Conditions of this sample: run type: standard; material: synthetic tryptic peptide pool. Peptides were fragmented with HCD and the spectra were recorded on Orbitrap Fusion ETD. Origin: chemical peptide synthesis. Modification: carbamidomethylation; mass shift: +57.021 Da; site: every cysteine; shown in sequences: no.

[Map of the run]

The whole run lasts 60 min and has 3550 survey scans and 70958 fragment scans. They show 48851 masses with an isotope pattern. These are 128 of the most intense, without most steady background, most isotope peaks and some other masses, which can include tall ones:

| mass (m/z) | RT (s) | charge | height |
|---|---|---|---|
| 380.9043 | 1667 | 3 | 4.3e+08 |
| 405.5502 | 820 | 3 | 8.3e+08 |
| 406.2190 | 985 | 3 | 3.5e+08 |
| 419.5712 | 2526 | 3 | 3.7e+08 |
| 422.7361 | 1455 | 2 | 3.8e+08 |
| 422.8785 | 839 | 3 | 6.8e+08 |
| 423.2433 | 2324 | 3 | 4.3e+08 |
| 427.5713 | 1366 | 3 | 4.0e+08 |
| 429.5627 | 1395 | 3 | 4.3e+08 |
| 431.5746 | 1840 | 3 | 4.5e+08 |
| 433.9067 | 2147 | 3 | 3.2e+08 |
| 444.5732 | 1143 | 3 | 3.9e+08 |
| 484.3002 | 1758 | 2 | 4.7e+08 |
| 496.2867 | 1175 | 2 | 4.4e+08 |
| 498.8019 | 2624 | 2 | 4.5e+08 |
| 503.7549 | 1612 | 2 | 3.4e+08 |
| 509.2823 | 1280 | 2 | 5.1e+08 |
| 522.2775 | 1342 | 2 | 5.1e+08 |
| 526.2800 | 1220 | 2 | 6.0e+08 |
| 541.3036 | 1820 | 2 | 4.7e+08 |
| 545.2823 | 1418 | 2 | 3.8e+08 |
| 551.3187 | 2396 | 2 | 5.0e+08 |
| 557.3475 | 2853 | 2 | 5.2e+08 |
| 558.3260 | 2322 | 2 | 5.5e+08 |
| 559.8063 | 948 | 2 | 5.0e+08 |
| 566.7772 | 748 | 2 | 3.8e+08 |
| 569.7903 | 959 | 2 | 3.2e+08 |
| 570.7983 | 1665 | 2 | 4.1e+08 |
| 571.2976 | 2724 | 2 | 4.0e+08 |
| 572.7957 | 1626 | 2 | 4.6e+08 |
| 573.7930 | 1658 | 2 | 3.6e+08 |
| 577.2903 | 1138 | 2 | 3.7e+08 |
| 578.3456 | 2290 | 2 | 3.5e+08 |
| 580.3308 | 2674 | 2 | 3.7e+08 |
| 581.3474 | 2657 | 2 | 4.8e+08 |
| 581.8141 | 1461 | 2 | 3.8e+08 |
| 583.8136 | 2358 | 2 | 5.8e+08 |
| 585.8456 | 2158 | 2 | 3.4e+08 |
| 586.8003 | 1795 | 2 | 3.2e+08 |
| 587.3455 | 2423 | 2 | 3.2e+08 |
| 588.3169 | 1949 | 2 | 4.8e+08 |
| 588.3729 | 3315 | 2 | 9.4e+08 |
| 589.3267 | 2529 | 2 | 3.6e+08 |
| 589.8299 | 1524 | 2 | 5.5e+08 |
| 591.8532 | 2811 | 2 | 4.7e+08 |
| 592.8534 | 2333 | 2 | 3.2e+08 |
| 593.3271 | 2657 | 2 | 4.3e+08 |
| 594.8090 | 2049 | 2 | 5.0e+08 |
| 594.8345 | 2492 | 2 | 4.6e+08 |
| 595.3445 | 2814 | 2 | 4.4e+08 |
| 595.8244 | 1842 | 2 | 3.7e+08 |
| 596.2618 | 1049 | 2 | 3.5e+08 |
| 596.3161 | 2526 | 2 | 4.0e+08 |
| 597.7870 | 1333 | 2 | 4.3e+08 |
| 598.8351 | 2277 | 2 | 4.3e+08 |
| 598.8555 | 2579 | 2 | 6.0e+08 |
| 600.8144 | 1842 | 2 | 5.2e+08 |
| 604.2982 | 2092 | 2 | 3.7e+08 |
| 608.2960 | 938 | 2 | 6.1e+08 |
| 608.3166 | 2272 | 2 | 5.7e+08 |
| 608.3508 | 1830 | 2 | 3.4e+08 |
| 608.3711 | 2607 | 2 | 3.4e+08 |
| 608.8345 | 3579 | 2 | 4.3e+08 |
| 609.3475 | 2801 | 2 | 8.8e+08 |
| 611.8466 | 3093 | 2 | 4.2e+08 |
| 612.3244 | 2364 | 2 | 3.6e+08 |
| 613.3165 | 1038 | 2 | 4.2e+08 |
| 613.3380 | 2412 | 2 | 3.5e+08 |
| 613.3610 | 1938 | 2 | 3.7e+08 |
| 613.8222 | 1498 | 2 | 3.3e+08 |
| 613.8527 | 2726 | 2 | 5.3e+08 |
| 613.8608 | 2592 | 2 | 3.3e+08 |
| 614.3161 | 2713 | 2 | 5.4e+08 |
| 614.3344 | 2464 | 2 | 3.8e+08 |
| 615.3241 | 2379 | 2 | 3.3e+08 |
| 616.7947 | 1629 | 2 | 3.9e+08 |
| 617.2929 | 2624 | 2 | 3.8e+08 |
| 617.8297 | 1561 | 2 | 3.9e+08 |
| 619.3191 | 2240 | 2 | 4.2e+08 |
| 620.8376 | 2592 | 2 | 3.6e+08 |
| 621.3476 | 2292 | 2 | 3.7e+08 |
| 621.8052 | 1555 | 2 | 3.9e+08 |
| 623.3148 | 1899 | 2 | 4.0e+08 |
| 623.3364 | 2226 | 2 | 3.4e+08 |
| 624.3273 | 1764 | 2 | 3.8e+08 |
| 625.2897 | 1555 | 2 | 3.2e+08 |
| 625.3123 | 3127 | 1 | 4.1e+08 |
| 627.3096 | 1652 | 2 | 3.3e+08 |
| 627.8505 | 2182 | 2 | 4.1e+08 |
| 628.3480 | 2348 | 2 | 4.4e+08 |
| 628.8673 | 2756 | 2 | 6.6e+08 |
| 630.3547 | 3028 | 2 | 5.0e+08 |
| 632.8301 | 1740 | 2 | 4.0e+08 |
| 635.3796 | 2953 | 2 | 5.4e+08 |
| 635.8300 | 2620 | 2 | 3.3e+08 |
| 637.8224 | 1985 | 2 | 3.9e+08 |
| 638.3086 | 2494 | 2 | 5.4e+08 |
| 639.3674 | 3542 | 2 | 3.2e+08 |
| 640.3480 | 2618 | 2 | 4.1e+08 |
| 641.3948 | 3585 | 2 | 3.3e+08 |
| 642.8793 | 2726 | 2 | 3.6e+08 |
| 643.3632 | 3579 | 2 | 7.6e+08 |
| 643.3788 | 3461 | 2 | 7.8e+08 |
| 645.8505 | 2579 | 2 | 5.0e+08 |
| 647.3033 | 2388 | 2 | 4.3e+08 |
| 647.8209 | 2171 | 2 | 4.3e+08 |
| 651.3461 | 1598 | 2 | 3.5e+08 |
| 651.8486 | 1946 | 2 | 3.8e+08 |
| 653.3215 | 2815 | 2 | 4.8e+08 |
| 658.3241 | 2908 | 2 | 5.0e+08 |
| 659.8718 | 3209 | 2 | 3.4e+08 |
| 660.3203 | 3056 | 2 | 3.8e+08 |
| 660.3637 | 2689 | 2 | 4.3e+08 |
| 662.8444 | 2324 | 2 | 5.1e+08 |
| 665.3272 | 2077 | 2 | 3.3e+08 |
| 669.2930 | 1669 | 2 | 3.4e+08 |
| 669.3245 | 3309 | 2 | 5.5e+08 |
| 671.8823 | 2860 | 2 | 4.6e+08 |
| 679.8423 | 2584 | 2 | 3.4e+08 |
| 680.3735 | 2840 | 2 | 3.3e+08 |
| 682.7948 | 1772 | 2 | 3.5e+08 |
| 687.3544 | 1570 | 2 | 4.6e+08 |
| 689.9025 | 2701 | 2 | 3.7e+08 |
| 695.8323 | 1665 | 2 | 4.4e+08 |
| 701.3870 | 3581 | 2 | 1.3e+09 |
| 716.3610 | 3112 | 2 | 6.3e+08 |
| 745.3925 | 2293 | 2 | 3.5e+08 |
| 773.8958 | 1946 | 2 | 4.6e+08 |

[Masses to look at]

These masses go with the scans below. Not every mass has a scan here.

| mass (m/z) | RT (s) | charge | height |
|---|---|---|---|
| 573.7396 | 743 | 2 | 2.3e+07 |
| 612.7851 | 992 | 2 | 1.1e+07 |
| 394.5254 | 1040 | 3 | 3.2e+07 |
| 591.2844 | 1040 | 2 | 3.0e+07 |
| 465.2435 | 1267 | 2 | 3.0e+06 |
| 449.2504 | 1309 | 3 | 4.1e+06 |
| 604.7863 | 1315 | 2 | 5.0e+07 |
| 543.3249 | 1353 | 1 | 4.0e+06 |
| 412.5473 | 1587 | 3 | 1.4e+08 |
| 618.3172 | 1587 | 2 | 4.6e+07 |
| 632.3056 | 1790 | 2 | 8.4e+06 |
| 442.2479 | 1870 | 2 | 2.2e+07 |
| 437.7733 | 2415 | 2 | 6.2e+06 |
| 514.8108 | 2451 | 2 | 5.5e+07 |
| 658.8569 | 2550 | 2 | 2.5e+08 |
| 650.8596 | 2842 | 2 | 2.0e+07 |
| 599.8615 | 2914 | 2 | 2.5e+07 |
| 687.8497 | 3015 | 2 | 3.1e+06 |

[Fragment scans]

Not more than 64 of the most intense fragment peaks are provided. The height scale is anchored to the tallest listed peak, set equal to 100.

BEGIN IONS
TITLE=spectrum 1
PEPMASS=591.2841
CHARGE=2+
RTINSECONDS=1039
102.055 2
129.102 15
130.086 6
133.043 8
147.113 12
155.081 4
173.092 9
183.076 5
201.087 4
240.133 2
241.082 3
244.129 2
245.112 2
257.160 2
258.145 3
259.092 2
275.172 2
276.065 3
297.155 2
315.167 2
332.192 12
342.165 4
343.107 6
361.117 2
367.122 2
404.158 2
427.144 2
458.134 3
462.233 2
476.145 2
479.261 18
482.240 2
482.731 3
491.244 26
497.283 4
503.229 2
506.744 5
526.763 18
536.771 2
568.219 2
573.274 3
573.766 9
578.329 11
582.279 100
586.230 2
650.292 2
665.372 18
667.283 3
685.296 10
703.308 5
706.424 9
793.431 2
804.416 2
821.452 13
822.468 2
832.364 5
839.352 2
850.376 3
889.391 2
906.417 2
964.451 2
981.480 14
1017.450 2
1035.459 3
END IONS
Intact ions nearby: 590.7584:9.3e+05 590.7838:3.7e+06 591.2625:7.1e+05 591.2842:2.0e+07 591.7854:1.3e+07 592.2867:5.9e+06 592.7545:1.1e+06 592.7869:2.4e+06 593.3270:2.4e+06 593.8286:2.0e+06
Top candidate: EACDKVFGQK
Certainty: firm
Competing matches: none close
Labelled peaks: 102.055 (a1+) | 129.102 (y1-H2O+) | 130.086 (y1-NH3+) | 133.043 (immonium C(cam)) | 147.113 (y1+) | 173.092 (a2+) | 183.076 (b2-H2O+) | 201.087 (b2+) | 244.129 (DK internal) | 257.160 (y2-H2O+) | 258.145 (y2-NH3+) | 275.172 (y2+) | 276.065 (CD internal) | 315.167 (y3-NH3+) | 332.192 (y3+) | 343.107 (b3-H2O+) | 361.117 (b3+) | 404.158 (CDK internal) | 458.134 (b4-H2O+) | 462.233 (y4-NH3+) | 476.145 (b4+) | 479.261 (y4+) | 482.240 (y8-H2O++) | 482.731 (y8-NH3++) | 491.244 (y8++) | 503.229 (CDKV internal) | 526.763 (y9++) | 578.329 (y5+) | 582.279 (prec-H2O++) | 586.230 (b5-H2O+) | 685.296 (b6-H2O+) | 703.308 (b6+) | 706.424 (y6+) | 821.452 (y7+) | 822.468 (y7+ isotope) | 832.364 (b7-H2O+) | 850.376 (b7+) | 889.391 (b8-H2O+) | 964.451 (y8-NH3+) | 981.480 (y8+) | 1017.450 (b9-H2O+) | 1035.459 (b9+)

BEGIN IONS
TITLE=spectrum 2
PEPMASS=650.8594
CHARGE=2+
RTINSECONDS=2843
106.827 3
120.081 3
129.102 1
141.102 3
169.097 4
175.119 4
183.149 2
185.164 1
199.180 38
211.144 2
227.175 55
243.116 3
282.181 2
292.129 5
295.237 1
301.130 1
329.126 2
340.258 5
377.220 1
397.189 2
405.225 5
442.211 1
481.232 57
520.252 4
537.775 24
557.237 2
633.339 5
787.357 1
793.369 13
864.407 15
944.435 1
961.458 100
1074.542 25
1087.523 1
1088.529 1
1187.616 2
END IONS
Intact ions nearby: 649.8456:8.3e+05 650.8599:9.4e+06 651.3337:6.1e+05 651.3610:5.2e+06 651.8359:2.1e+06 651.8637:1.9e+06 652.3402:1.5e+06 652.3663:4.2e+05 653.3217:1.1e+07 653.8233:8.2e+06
Top candidate: IILPACLDMVR
Certainty: firm
Competing matches: none close
Labelled peaks: 141.102 (PA-CO internal) | 169.097 (PA internal) | 175.119 (y1+) | 183.149 (LP-CO internal) | 199.180 (a2+) | 211.144 (LP internal) | 227.175 (b2+) | 282.181 (LPA internal) | 329.126 (PAC internal) | 340.258 (b3+) | 397.189 (y6++) | 405.225 (y3+) | 442.211 (LPAC internal) | 481.232 (y8++) | 520.252 (y4+) | 537.775 (y9++) | 557.237 (PACLD internal) | 633.339 (y5+) | 793.369 (y6+) | 864.407 (y7+) | 944.435 (y8-NH3+) | 961.458 (y8+) | 1074.542 (y9+) | 1187.616 (y10+)

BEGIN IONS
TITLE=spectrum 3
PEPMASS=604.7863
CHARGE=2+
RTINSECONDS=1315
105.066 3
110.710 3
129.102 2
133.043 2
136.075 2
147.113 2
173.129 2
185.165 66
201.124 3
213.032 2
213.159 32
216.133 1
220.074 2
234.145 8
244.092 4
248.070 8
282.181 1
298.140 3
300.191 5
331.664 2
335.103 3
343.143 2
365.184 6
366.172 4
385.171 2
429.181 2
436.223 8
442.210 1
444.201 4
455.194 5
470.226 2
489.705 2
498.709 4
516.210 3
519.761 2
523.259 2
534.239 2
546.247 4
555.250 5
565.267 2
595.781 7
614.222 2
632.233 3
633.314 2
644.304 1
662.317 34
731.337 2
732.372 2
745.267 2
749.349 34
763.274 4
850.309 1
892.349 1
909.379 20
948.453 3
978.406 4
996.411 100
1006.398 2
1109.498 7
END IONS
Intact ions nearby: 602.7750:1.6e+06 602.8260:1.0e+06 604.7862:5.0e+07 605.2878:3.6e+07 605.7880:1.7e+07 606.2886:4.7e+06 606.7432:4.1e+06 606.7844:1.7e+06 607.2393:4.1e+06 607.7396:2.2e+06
Top candidate: VLSCSPEAMSK
Certainty: firm
Competing matches: none close
Labelled peaks: 129.102 (y1-H2O+) | 133.043 (immonium C(cam)) | 147.113 (y1+) | 173.129 (LS-CO internal) | 185.165 (a2+) | 201.124 (LS internal) | 213.159 (b2+) | 216.133 (y2-H2O+) | 220.074 (SC-CO internal) | 234.145 (y2+) | 248.070 (SC internal) | 282.181 (b3-H2O+) | 298.140 (PEA internal) | 300.191 (b3+) | 331.664 (y6++) | 335.103 (SCS internal) | 365.184 (y3+) | 366.172 (y7-H2O++) | 385.171 (SPEA internal) | 429.181 (PEAM internal) | 436.223 (y4+) | 442.210 (b4-H2O+) | 455.194 (y8++) | 489.705 (y9-H2O++) | 498.709 (y9++) | 516.210 (PEAMS internal) | 546.247 (y10-H2O++) | 555.250 (y10++) | 565.267 (y5+) | 595.781 (prec-H2O++) | 644.304 (b6+) | 662.317 (y6+) | 731.337 (y7-H2O+) | 749.349 (y7+) | 892.349 (y8-NH3+) | 909.379 (y8+) | 978.406 (y9-H2O+) | 996.411 (y9+) | 1109.498 (y10+)

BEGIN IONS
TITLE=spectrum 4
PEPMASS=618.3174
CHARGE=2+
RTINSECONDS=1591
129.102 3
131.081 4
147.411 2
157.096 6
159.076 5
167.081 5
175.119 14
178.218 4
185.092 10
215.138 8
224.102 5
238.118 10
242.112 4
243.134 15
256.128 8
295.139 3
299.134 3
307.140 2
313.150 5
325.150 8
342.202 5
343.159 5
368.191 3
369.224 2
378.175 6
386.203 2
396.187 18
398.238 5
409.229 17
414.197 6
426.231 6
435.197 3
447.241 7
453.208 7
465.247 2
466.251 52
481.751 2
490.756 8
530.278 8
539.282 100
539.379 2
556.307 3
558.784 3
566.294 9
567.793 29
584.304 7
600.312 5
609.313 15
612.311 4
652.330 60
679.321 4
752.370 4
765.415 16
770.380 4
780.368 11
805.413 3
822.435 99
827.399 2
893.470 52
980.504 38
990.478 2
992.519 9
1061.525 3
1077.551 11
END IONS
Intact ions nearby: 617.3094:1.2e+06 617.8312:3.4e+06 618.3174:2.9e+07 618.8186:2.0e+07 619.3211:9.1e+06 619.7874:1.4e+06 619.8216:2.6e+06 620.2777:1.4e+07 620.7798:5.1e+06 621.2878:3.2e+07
Top candidate: TGPSAGLWGPHR
Certainty: firm
Competing matches: none close
Labelled peaks: 131.081 (a2+) | 157.096 (PS-CO internal) | 159.076 (b2+) | 167.081 (PS-H2O internal) | 175.119 (y1+) | 185.092 (PS internal) | 224.102 (GPS-H2O internal) | 238.118 (b3-H2O+) | 242.112 (GPS internal) | 256.128 (b3+) | 313.150 (GPSA internal) | 325.150 (b4-H2O+) | 343.159 (b4+) | 386.203 (a5+) | 396.187 (b5-H2O+) | 409.229 (y3+) | 414.197 (b5+) | 426.231 (PSAGL internal) | 447.241 (y8++) | 453.208 (b6-H2O+) | 466.251 (y4+) | 481.751 (y9-H2O++) | 490.756 (y9++) | 530.278 (y10-H2O++) | 539.282 (y10++) | 556.307 (a7+) | 558.784 (y11-H2O++) | 566.294 (b7-H2O+) | 567.793 (y11++) | 584.304 (b7+) | 609.313 (prec-H2O++) | 612.311 (PSAGLW internal) | 652.330 (y5+) | 752.370 (b8-H2O+) | 765.415 (y6+) | 770.380 (b8+) | 805.413 (y7-NH3+) | 822.435 (y7+) | 827.399 (b9+) | 893.470 (y8+) | 980.504 (y9+) | 1061.525 (b11+) | 1077.551 (y10+)
Likely also present: IEVLTTTDSQK [z=2] - 243.134 (b2+) | 342.202 (b3+) | 679.321 (y6+) | 780.368 (y7+) | 992.519 (y9+)

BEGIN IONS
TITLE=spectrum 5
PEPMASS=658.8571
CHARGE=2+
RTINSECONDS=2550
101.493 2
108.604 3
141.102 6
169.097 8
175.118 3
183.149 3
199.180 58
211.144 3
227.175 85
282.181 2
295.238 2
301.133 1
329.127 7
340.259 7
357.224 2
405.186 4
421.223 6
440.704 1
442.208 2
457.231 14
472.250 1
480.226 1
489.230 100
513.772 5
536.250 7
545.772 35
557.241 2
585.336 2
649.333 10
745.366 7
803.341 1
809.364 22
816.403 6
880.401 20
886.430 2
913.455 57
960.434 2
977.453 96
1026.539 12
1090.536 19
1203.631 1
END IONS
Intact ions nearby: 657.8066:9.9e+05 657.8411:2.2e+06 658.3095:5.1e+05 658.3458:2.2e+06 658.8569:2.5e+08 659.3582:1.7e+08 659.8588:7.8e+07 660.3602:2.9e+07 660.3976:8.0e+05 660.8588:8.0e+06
Against scan 2, this peptide measures about 16.00 Da heavier. The peaks in common include that scan's b2+, b3+ and y1+. Moved by the same mass, divided by the ion's charge: that scan's y3+ to 421.223, y4+ to 536.250, y5+ to 649.333, y6+ to 809.364, y6++ to 405.186.
Top candidate: IILPACLDM[Oxidation]VR
Certainty: firm
Competing matches: none close
Labelled peaks: 141.102 (PA-CO internal) | 169.097 (PA internal) | 175.118 (y1+) | 183.149 (LP-CO internal) | 199.180 (a2+) | 211.144 (LP internal) | 227.175 (b2+) | 282.181 (LPA internal) | 329.127 (PAC internal) | 340.259 (b3+) | 357.224 (y3-CH4SO+) | 405.186 (y6++) | 421.223 (y3+) | 440.704 (y7++) | 442.208 (LPAC internal) | 457.231 (y8-CH4SO++) | 472.250 (y4-CH4SO+) | 480.226 (y8-H2O++) | 489.230 (y8++) | 513.772 (y9-CH4SO++) | 536.250 (y4+) | 545.772 (y9++) | 557.241 (PACLD internal) | 585.336 (y5-CH4SO+) | 649.333 (y5+) | 745.366 (y6-CH4SO+) | 809.364 (y6+) | 816.403 (y7-CH4SO+) | 880.401 (y7+) | 913.455 (y8-CH4SO+) | 960.434 (y8-NH3+) | 977.453 (y8+) | 1026.539 (y9-CH4SO+) | 1090.536 (y9+) | 1203.631 (y10+)

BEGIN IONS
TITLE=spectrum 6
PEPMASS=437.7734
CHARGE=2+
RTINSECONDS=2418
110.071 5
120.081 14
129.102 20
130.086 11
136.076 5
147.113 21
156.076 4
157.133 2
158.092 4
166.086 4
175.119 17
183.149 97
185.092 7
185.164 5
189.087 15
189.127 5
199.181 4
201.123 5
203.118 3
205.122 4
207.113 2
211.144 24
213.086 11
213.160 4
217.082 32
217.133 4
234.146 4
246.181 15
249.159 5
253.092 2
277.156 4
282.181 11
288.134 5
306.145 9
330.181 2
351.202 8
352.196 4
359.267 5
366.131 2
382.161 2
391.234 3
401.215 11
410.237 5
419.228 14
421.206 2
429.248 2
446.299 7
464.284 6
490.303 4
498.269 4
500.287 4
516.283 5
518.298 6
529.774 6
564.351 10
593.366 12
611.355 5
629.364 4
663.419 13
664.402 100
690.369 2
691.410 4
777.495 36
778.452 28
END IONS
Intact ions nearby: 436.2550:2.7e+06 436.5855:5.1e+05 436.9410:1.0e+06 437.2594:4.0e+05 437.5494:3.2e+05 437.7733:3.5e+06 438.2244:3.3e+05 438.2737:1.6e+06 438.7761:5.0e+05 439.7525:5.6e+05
Top candidate: unknown

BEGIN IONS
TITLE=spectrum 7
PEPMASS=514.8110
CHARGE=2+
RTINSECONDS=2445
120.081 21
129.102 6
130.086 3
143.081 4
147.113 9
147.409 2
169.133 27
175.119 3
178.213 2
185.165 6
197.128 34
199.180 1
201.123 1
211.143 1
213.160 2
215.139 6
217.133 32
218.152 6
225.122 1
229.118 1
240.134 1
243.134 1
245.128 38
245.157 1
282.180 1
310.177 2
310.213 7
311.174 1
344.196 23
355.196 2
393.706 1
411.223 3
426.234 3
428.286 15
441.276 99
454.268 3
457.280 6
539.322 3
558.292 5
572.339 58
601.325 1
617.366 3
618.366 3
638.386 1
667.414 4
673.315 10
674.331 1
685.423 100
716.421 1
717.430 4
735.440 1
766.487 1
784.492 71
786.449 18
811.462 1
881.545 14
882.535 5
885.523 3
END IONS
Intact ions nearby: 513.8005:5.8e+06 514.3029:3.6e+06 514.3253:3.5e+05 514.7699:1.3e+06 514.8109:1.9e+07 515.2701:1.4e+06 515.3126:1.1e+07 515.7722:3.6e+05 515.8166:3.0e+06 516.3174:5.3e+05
Top candidate: FPVIGSPLAK
Certainty: firm
Competing matches: none close
Labelled peaks: 120.081 (immonium F) | 129.102 (y1-H2O+) | 130.086 (y1-NH3+) | 147.113 (y1+) | 169.133 (PV-CO internal) | 185.165 (VI-CO internal) | 197.128 (PV internal) | 201.123 (y2-NH3+) | 211.143 (PL internal) | 213.160 (VI internal) | 217.133 (a2+) | 218.152 (y2+) | 245.128 (b2+) | 282.180 (PLA internal) | 310.213 (PVI internal) | 344.196 (b3+) | 355.196 (IGSP internal) | 428.286 (y4+) | 441.276 (y9++) | 454.268 (PVIGS internal) | 457.280 (b4+) | 572.339 (y6+) | 667.414 (y7-H2O+) | 685.423 (y7+) | 766.487 (y8-H2O+) | 784.492 (y8+) | 811.462 (b8+) | 881.545 (y9+) | 882.535 (y9+ isotope)

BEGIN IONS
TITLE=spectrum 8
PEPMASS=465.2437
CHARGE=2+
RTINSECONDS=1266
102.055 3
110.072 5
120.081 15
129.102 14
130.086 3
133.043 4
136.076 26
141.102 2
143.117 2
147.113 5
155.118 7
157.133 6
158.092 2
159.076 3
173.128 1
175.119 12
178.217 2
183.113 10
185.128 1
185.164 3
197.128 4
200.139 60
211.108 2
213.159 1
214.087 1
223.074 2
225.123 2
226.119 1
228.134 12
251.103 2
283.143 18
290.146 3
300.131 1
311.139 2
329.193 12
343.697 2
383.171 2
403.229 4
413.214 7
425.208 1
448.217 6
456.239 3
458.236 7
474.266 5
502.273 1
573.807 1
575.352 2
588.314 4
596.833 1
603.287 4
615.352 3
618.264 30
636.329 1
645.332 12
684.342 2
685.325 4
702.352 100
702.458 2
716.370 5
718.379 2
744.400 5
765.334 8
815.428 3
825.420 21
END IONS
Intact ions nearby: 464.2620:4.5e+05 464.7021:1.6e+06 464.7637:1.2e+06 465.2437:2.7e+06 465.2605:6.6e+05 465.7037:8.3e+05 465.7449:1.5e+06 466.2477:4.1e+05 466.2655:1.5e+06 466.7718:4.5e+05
Top candidate: NLGGNALDR
Certainty: firm
Competing matches: none close
Labelled peaks: 157.133 (AL-CO internal) | 158.092 (y1-NH3+) | 175.119 (y1+) | 185.128 (AL internal) | 200.139 (a2+) | 211.108 (b2-NH3+) | 228.134 (b2+) | 290.146 (y2+) | 300.131 (GGNA internal) | 403.229 (y3+) | 456.239 (prec-H2O++) | 474.266 (y4+) | 588.314 (y5+) | 645.332 (y6+) | 684.342 (y7-H2O+) | 685.325 (y7-NH3+) | 702.352 (y7+) | 815.428 (y8+)

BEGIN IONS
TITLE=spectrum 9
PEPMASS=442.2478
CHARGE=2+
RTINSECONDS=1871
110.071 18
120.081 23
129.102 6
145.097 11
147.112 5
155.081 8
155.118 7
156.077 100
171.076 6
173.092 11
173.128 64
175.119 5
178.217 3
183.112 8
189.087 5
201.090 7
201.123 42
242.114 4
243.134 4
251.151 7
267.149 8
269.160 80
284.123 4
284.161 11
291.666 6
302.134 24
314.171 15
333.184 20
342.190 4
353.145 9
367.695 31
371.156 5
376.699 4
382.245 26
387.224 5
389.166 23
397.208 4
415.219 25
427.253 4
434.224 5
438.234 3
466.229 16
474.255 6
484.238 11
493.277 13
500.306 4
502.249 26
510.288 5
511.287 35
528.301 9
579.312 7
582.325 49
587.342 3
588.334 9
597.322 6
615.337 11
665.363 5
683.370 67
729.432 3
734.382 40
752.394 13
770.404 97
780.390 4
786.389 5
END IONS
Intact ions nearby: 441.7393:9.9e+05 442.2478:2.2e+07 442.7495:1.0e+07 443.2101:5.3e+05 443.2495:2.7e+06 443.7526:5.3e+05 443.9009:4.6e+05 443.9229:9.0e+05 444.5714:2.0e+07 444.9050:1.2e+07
Top candidate: ISTAEILH
Certainty: firm
Competing matches: none close
Labelled peaks: 110.071 (immonium H) | 145.097 (TA-CO internal) | 155.081 (TA-H2O internal) | 156.077 (y1+) | 171.076 (ST-H2O internal) | 173.092 (TA internal) | 173.128 (a2+) | 183.112 (b2-H2O+) | 189.087 (ST internal) | 201.090 (AE internal) | 201.123 (b2+) | 243.134 (EI internal) | 251.151 (y2-H2O+) | 269.160 (y2+) | 284.123 (TAE-H2O internal) | 284.161 (b3-H2O+) | 291.666 (y5++) | 302.134 (TAE internal) | 314.171 (AEI internal) | 333.184 (y6-H2O++) | 342.190 (y6++) | 376.699 (y7-H2O++) | 382.245 (y3+) | 389.166 (STAE internal) | 415.219 (TAEI internal) | 427.253 (AEIL internal) | 474.255 (a5+) | 484.238 (b5-H2O+) | 493.277 (y4-H2O+) | 502.249 (b5+) | 511.287 (y4+) | 582.325 (y5+) | 587.342 (a6+) | 597.322 (b6-H2O+) | 615.337 (b6+) | 665.363 (y6-H2O+) | 683.370 (y6+) | 752.394 (y7-H2O+) | 770.404 (y7+)

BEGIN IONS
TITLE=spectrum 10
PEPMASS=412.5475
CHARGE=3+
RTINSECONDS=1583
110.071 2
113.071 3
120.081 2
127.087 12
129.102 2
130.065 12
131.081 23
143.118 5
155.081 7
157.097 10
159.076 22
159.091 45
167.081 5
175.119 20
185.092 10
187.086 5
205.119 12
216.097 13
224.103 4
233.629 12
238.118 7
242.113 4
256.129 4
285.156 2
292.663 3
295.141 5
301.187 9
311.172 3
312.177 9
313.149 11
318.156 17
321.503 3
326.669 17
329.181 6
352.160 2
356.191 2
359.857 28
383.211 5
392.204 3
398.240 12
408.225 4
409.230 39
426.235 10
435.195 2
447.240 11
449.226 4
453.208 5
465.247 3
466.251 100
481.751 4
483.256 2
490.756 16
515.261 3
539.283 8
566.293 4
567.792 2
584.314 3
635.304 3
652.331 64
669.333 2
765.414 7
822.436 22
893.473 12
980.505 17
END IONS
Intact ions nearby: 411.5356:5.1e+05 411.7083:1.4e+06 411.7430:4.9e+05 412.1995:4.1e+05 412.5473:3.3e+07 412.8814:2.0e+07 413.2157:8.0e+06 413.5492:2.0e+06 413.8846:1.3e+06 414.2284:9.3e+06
Same neutral mass as scan 4, at another charge and at about the same time. Recurring here: scan 4's y6+, y7+, y8+, y8++, y9+, y9++, y10++ and y11++.
Top candidate: TGPSAGLWGPHR
Certainty: firm
Competing matches: none close
Labelled peaks: 110.071 (immonium H) | 127.087 (GP-CO internal) | 131.081 (a2+) | 155.081 (GP internal) | 157.097 (PS-CO internal) | 159.076 (b2+) | 159.091 (immonium W) | 167.081 (PS-H2O internal) | 175.119 (y1+) | 185.092 (PS internal) | 205.119 (y3++) | 216.097 (SAG internal) | 224.103 (GPS-H2O internal) | 233.629 (y4++) | 238.118 (b3-H2O+) | 242.113 (GPS internal) | 256.129 (b3+) | 312.177 (y2+) | 313.149 (GPSA internal) | 318.156 (y5-NH3++) | 326.669 (y5++) | 329.181 (SAGL internal) | 359.857 (y10+++) | 383.211 (y6++) | 392.204 (y3-NH3+) | 409.230 (y3+) | 426.235 (PSAGL internal) | 447.240 (y8++) | 449.226 (y4-NH3+) | 453.208 (b6-H2O+) | 466.251 (y4+) | 481.751 (y9-H2O++) | 490.756 (y9++) | 539.283 (y10++) | 566.293 (b7-H2O+) | 567.792 (y11++) | 635.304 (y5-NH3+) | 652.331 (y5+) | 765.414 (y6+) | 822.436 (y7+) | 893.473 (y8+) | 980.505 (y9+)

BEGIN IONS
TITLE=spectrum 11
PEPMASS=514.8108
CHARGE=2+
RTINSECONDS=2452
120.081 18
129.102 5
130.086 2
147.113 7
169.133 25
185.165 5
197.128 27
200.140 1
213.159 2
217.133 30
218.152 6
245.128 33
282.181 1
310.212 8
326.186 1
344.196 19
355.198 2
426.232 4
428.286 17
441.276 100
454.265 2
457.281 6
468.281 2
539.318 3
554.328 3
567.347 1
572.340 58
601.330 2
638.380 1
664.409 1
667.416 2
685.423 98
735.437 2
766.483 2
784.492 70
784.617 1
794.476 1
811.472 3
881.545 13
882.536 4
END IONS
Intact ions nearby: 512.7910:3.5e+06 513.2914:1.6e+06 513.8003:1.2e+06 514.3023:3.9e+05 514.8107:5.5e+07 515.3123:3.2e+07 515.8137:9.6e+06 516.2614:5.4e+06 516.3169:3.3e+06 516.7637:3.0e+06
The same precursor as scan 7 and at about the same time. The peaks in common include that scan's y1+, y2+, y4+, y6+, y7+, y8+, y9+ and y9++.
Top candidate: FPVIGSPLAK
Certainty: firm
Competing matches: none close
Labelled peaks: 120.081 (immonium F) | 129.102 (y1-H2O+) | 130.086 (y1-NH3+) | 147.113 (y1+) | 169.133 (PV-CO internal) | 185.165 (VI-CO internal) | 197.128 (PV internal) | 200.140 (y2-H2O+) | 213.159 (VI internal) | 217.133 (a2+) | 218.152 (y2+) | 245.128 (b2+) | 282.181 (PLA internal) | 310.212 (PVI internal) | 326.186 (b3-H2O+) | 344.196 (b3+) | 355.198 (IGSP internal) | 428.286 (y4+) | 441.276 (y9++) | 454.265 (PVIGS internal) | 457.281 (b4+) | 554.328 (y6-H2O+) | 572.340 (y6+) | 601.330 (b6+) | 667.416 (y7-H2O+) | 685.423 (y7+) | 766.483 (y8-H2O+) | 784.492 (y8+) | 811.472 (b8+) | 881.545 (y9+) | 882.536 (y9+ isotope)

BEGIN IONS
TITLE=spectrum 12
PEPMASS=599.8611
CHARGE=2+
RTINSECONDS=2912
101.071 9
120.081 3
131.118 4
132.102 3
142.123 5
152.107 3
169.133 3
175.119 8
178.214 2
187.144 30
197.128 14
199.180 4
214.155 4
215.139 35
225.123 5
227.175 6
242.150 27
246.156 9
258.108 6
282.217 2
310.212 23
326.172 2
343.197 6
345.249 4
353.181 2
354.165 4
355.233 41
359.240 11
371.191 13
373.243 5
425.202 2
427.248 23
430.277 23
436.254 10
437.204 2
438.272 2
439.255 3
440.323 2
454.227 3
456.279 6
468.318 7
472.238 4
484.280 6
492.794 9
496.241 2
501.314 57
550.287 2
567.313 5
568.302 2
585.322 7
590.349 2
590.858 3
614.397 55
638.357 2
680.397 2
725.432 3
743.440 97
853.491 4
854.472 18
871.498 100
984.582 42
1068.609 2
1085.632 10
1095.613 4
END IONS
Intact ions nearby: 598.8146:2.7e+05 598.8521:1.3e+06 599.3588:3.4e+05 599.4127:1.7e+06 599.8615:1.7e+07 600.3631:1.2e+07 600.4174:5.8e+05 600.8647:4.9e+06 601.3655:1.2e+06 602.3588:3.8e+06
Top candidate: LTIQEIAALAR
Certainty: firm
Competing matches: none close
Labelled peaks: 101.071 (immonium Q) | 175.119 (y1+) | 187.144 (a2+) | 197.128 (b2-H2O+) | 214.155 (IQ-CO internal) | 215.139 (b2+) | 242.150 (IQ internal) | 246.156 (y2+) | 258.108 (QE internal) | 310.212 (b3-H2O+) | 343.197 (TIQ internal) | 353.181 (IQE-H2O internal) | 359.240 (y3+) | 371.191 (IQE internal) | 427.248 (y8-H2O++) | 430.277 (y4+) | 436.254 (y8++) | 438.272 (b4-H2O+) | 439.255 (b4-NH3+) | 456.279 (b4+) | 472.238 (TIQE internal) | 484.280 (IQEI internal) | 492.794 (y9++) | 501.314 (y5+) | 567.313 (b5-H2O+) | 568.302 (b5-NH3+) | 585.322 (b5+) | 590.858 (prec-H2O++) | 614.397 (y6+) | 680.397 (b6-H2O+) | 725.432 (y7-H2O+) | 743.440 (y7+) | 853.491 (y8-H2O+) | 854.472 (y8-NH3+) | 871.498 (y8+) | 984.582 (y9+) | 1068.609 (y10-NH3+) | 1085.632 (y10+)

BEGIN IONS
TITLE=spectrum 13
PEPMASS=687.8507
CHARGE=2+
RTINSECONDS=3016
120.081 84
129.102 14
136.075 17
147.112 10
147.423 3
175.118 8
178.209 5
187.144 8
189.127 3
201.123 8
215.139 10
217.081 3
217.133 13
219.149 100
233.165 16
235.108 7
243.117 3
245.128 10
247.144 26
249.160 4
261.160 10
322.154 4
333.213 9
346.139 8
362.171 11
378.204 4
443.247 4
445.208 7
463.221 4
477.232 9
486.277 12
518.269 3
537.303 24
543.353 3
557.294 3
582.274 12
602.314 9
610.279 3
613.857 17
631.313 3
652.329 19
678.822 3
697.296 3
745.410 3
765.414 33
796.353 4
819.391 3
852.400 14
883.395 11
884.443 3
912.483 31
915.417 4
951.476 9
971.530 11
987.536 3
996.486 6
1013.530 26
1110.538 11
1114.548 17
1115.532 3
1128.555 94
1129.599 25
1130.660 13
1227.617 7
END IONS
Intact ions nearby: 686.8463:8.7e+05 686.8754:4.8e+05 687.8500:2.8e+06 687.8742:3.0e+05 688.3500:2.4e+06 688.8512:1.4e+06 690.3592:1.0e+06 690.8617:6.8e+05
Top candidate: no confident match

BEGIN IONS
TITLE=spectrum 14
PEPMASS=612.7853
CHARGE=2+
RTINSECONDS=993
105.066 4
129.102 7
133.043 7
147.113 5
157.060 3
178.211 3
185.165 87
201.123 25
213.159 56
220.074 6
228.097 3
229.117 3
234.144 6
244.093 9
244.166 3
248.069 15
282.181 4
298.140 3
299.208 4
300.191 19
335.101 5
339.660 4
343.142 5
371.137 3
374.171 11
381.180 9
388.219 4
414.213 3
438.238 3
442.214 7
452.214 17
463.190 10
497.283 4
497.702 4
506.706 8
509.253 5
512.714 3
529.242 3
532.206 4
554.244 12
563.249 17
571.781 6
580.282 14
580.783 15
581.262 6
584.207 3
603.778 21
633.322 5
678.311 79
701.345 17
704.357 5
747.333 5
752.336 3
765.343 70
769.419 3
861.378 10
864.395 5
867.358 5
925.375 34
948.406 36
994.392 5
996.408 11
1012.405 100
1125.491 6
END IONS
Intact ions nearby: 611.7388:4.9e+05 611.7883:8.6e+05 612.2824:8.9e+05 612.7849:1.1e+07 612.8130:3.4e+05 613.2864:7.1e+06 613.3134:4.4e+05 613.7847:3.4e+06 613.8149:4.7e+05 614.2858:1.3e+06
Compared with scan 3, the neutral mass is about 16.00 Da heavier. Shared peaks include scan 3's b2+, b3+, y1+ and y2+. Moved by the same mass, divided by the ion's charge: that scan's y3+ to 381.180, y4+ to 452.214, y5+ to 581.262, y6+ to 678.311, y6++ to 339.660.
Top candidate: VLSCSPEAM[Oxidation]SK
Certainty: firm
Competing matches: none close
Labelled peaks: 129.102 (y1-H2O+) | 133.043 (immonium C(cam)) | 147.113 (y1+) | 185.165 (a2+) | 201.123 (LS internal) | 213.159 (b2+) | 220.074 (SC-CO internal) | 234.144 (y2+) | 248.069 (SC internal) | 282.181 (b3-H2O+) | 298.140 (PEA internal) | 300.191 (b3+) | 335.101 (SCS internal) | 339.660 (y6++) | 374.171 (y7-H2O++) | 381.180 (y3+) | 388.219 (y4-CH4SO+) | 442.214 (b4-H2O+) | 452.214 (y4+) | 463.190 (y8++) | 497.702 (y9-H2O++) | 506.706 (y9++) | 529.242 (b5-H2O+) | 532.206 (PEAM[Oxidation]S internal) | 554.244 (y10-H2O++) | 563.249 (y10++) | 580.783 (prec-CH4SO++) | 581.262 (y5+) | 603.778 (prec-H2O++) | 678.311 (y6+) | 701.345 (y7-CH4SO+) | 747.333 (y7-H2O+) | 765.343 (y7+) | 861.378 (y8-CH4SO+) | 925.375 (y8+) | 948.406 (y9-CH4SO+) | 994.392 (y9-H2O+) | 1012.405 (y9+) | 1125.491 (y10+)

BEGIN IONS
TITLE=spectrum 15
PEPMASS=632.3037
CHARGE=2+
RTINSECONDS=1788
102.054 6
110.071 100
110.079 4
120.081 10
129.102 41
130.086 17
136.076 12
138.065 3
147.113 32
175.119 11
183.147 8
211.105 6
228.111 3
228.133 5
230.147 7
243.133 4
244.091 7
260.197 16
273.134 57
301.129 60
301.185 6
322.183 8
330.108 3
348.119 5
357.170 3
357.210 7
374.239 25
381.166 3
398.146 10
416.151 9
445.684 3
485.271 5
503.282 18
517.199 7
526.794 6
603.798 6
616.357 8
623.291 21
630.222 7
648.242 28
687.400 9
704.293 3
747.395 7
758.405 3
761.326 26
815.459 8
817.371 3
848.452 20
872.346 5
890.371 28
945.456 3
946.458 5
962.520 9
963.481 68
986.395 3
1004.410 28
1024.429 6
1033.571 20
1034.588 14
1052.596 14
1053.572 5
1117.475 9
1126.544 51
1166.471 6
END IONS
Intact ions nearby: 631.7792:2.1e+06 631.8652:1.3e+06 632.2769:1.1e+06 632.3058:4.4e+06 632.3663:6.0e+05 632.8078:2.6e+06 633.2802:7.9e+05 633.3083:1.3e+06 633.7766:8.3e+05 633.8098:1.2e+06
Top candidate: HYDTMIENLK
Certainty: firm
Competing matches: none close
Labelled peaks: 102.054 (immonium E) | 110.071 (immonium H) | 129.102 (y1-H2O+) | 130.086 (y1-NH3+) | 136.076 (immonium Y) | 147.113 (y1+) | 228.133 (NL internal) | 243.133 (IE internal) | 244.091 (EN internal) | 260.197 (y2+) | 273.134 (a2+) | 301.129 (b2+) | 330.108 (DTM-H2O internal) | 348.119 (DTM internal) | 357.170 (IEN internal) | 357.210 (y3-NH3+) | 374.239 (y3+) | 381.166 (b6++) | 398.146 (b3-H2O+) | 416.151 (b3+) | 445.684 (b7++) | 485.271 (y4-H2O+) | 503.282 (y4+) | 517.199 (b4+) | 616.357 (y5+) | 623.291 (prec-H2O++) | 630.222 (b5-H2O+) | 648.242 (b5+) | 747.395 (y6+) | 761.326 (b6+) | 848.452 (y7+) | 872.346 (b7-H2O+) | 890.371 (b7+) | 945.456 (y8-H2O+) | 946.458 (y8-NH3+) | 963.481 (y8+) | 986.395 (b8-H2O+) | 1004.410 (b8+) | 1117.475 (b9+) | 1126.544 (y9+)

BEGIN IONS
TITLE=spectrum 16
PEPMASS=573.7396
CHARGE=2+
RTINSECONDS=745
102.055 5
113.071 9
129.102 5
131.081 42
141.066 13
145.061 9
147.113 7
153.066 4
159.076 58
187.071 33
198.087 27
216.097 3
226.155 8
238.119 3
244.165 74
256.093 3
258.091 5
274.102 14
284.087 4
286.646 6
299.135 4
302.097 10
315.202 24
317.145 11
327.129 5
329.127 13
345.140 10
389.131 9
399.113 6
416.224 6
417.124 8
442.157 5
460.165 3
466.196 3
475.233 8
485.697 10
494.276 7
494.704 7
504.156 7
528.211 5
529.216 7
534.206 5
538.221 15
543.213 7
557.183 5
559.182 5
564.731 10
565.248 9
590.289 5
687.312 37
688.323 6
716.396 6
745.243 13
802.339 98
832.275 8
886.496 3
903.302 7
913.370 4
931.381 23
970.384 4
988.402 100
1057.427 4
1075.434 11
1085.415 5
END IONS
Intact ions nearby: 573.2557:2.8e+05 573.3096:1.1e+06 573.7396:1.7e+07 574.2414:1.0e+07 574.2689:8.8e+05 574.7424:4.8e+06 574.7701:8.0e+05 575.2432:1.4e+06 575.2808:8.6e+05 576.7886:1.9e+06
Top candidate: ASGEDDPCAPK
Certainty: firm
Competing matches: none close
Labelled peaks: 102.055 (immonium E) | 129.102 (y1-H2O+) | 131.081 (a2+) | 141.066 (b2-H2O+) | 145.061 (SG internal) | 147.113 (y1+) | 159.076 (b2+) | 187.071 (GE internal) | 198.087 (b3-H2O+) | 216.097 (b3+) | 226.155 (y2-H2O+) | 244.165 (y2+) | 256.093 (SGE-H2O internal) | 258.091 (PC internal) | 274.102 (SGE internal) | 284.087 (GED-H2O internal) | 286.646 (y5++) | 302.097 (GED internal) | 315.202 (y3+) | 317.145 (a4+) | 327.129 (b4-H2O+) | 329.127 (PCA internal) | 345.140 (b4+) | 389.131 (SGED internal) | 417.124 (GEDD internal) | 442.157 (b5-H2O+) | 460.165 (b5+) | 466.196 (y8++) | 475.233 (y4+) | 485.697 (y9-H2O++) | 494.704 (y9++) | 529.216 (y10-H2O++) | 538.221 (y10++) | 557.183 (b6-H2O+) | 564.731 (prec-H2O++) | 687.312 (y6+) | 688.323 (y6+ isotope) | 802.339 (y7+) | 832.275 (b8+) | 913.370 (y8-H2O+) | 931.381 (y8+) | 970.384 (y9-H2O+) | 988.402 (y9+) | 1057.427 (y10-H2O+) | 1075.434 (y10+)

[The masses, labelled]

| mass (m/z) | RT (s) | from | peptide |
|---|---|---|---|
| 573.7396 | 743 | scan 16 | ASGEDDPCAPK |
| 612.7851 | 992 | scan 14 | VLSCSPEAM[Oxidation]SK |
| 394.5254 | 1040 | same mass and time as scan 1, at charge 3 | EACDKVFGQK |
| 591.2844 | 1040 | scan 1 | EACDKVFGQK |
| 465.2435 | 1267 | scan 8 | NLGGNALDR |
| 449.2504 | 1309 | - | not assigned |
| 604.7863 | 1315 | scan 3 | VLSCSPEAMSK |
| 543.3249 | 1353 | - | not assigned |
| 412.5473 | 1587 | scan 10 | TGPSAGLWGPHR |
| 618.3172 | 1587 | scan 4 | TGPSAGLWGPHR |
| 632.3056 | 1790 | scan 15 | HYDTMIENLK |
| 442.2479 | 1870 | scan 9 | ISTAEILH |
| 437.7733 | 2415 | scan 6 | not assigned |
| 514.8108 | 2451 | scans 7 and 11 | FPVIGSPLAK |
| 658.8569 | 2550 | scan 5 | IILPACLDM[Oxidation]VR |
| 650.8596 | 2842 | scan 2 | IILPACLDMVR |
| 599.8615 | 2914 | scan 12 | LTIQEIAALAR |
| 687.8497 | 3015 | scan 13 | not assigned |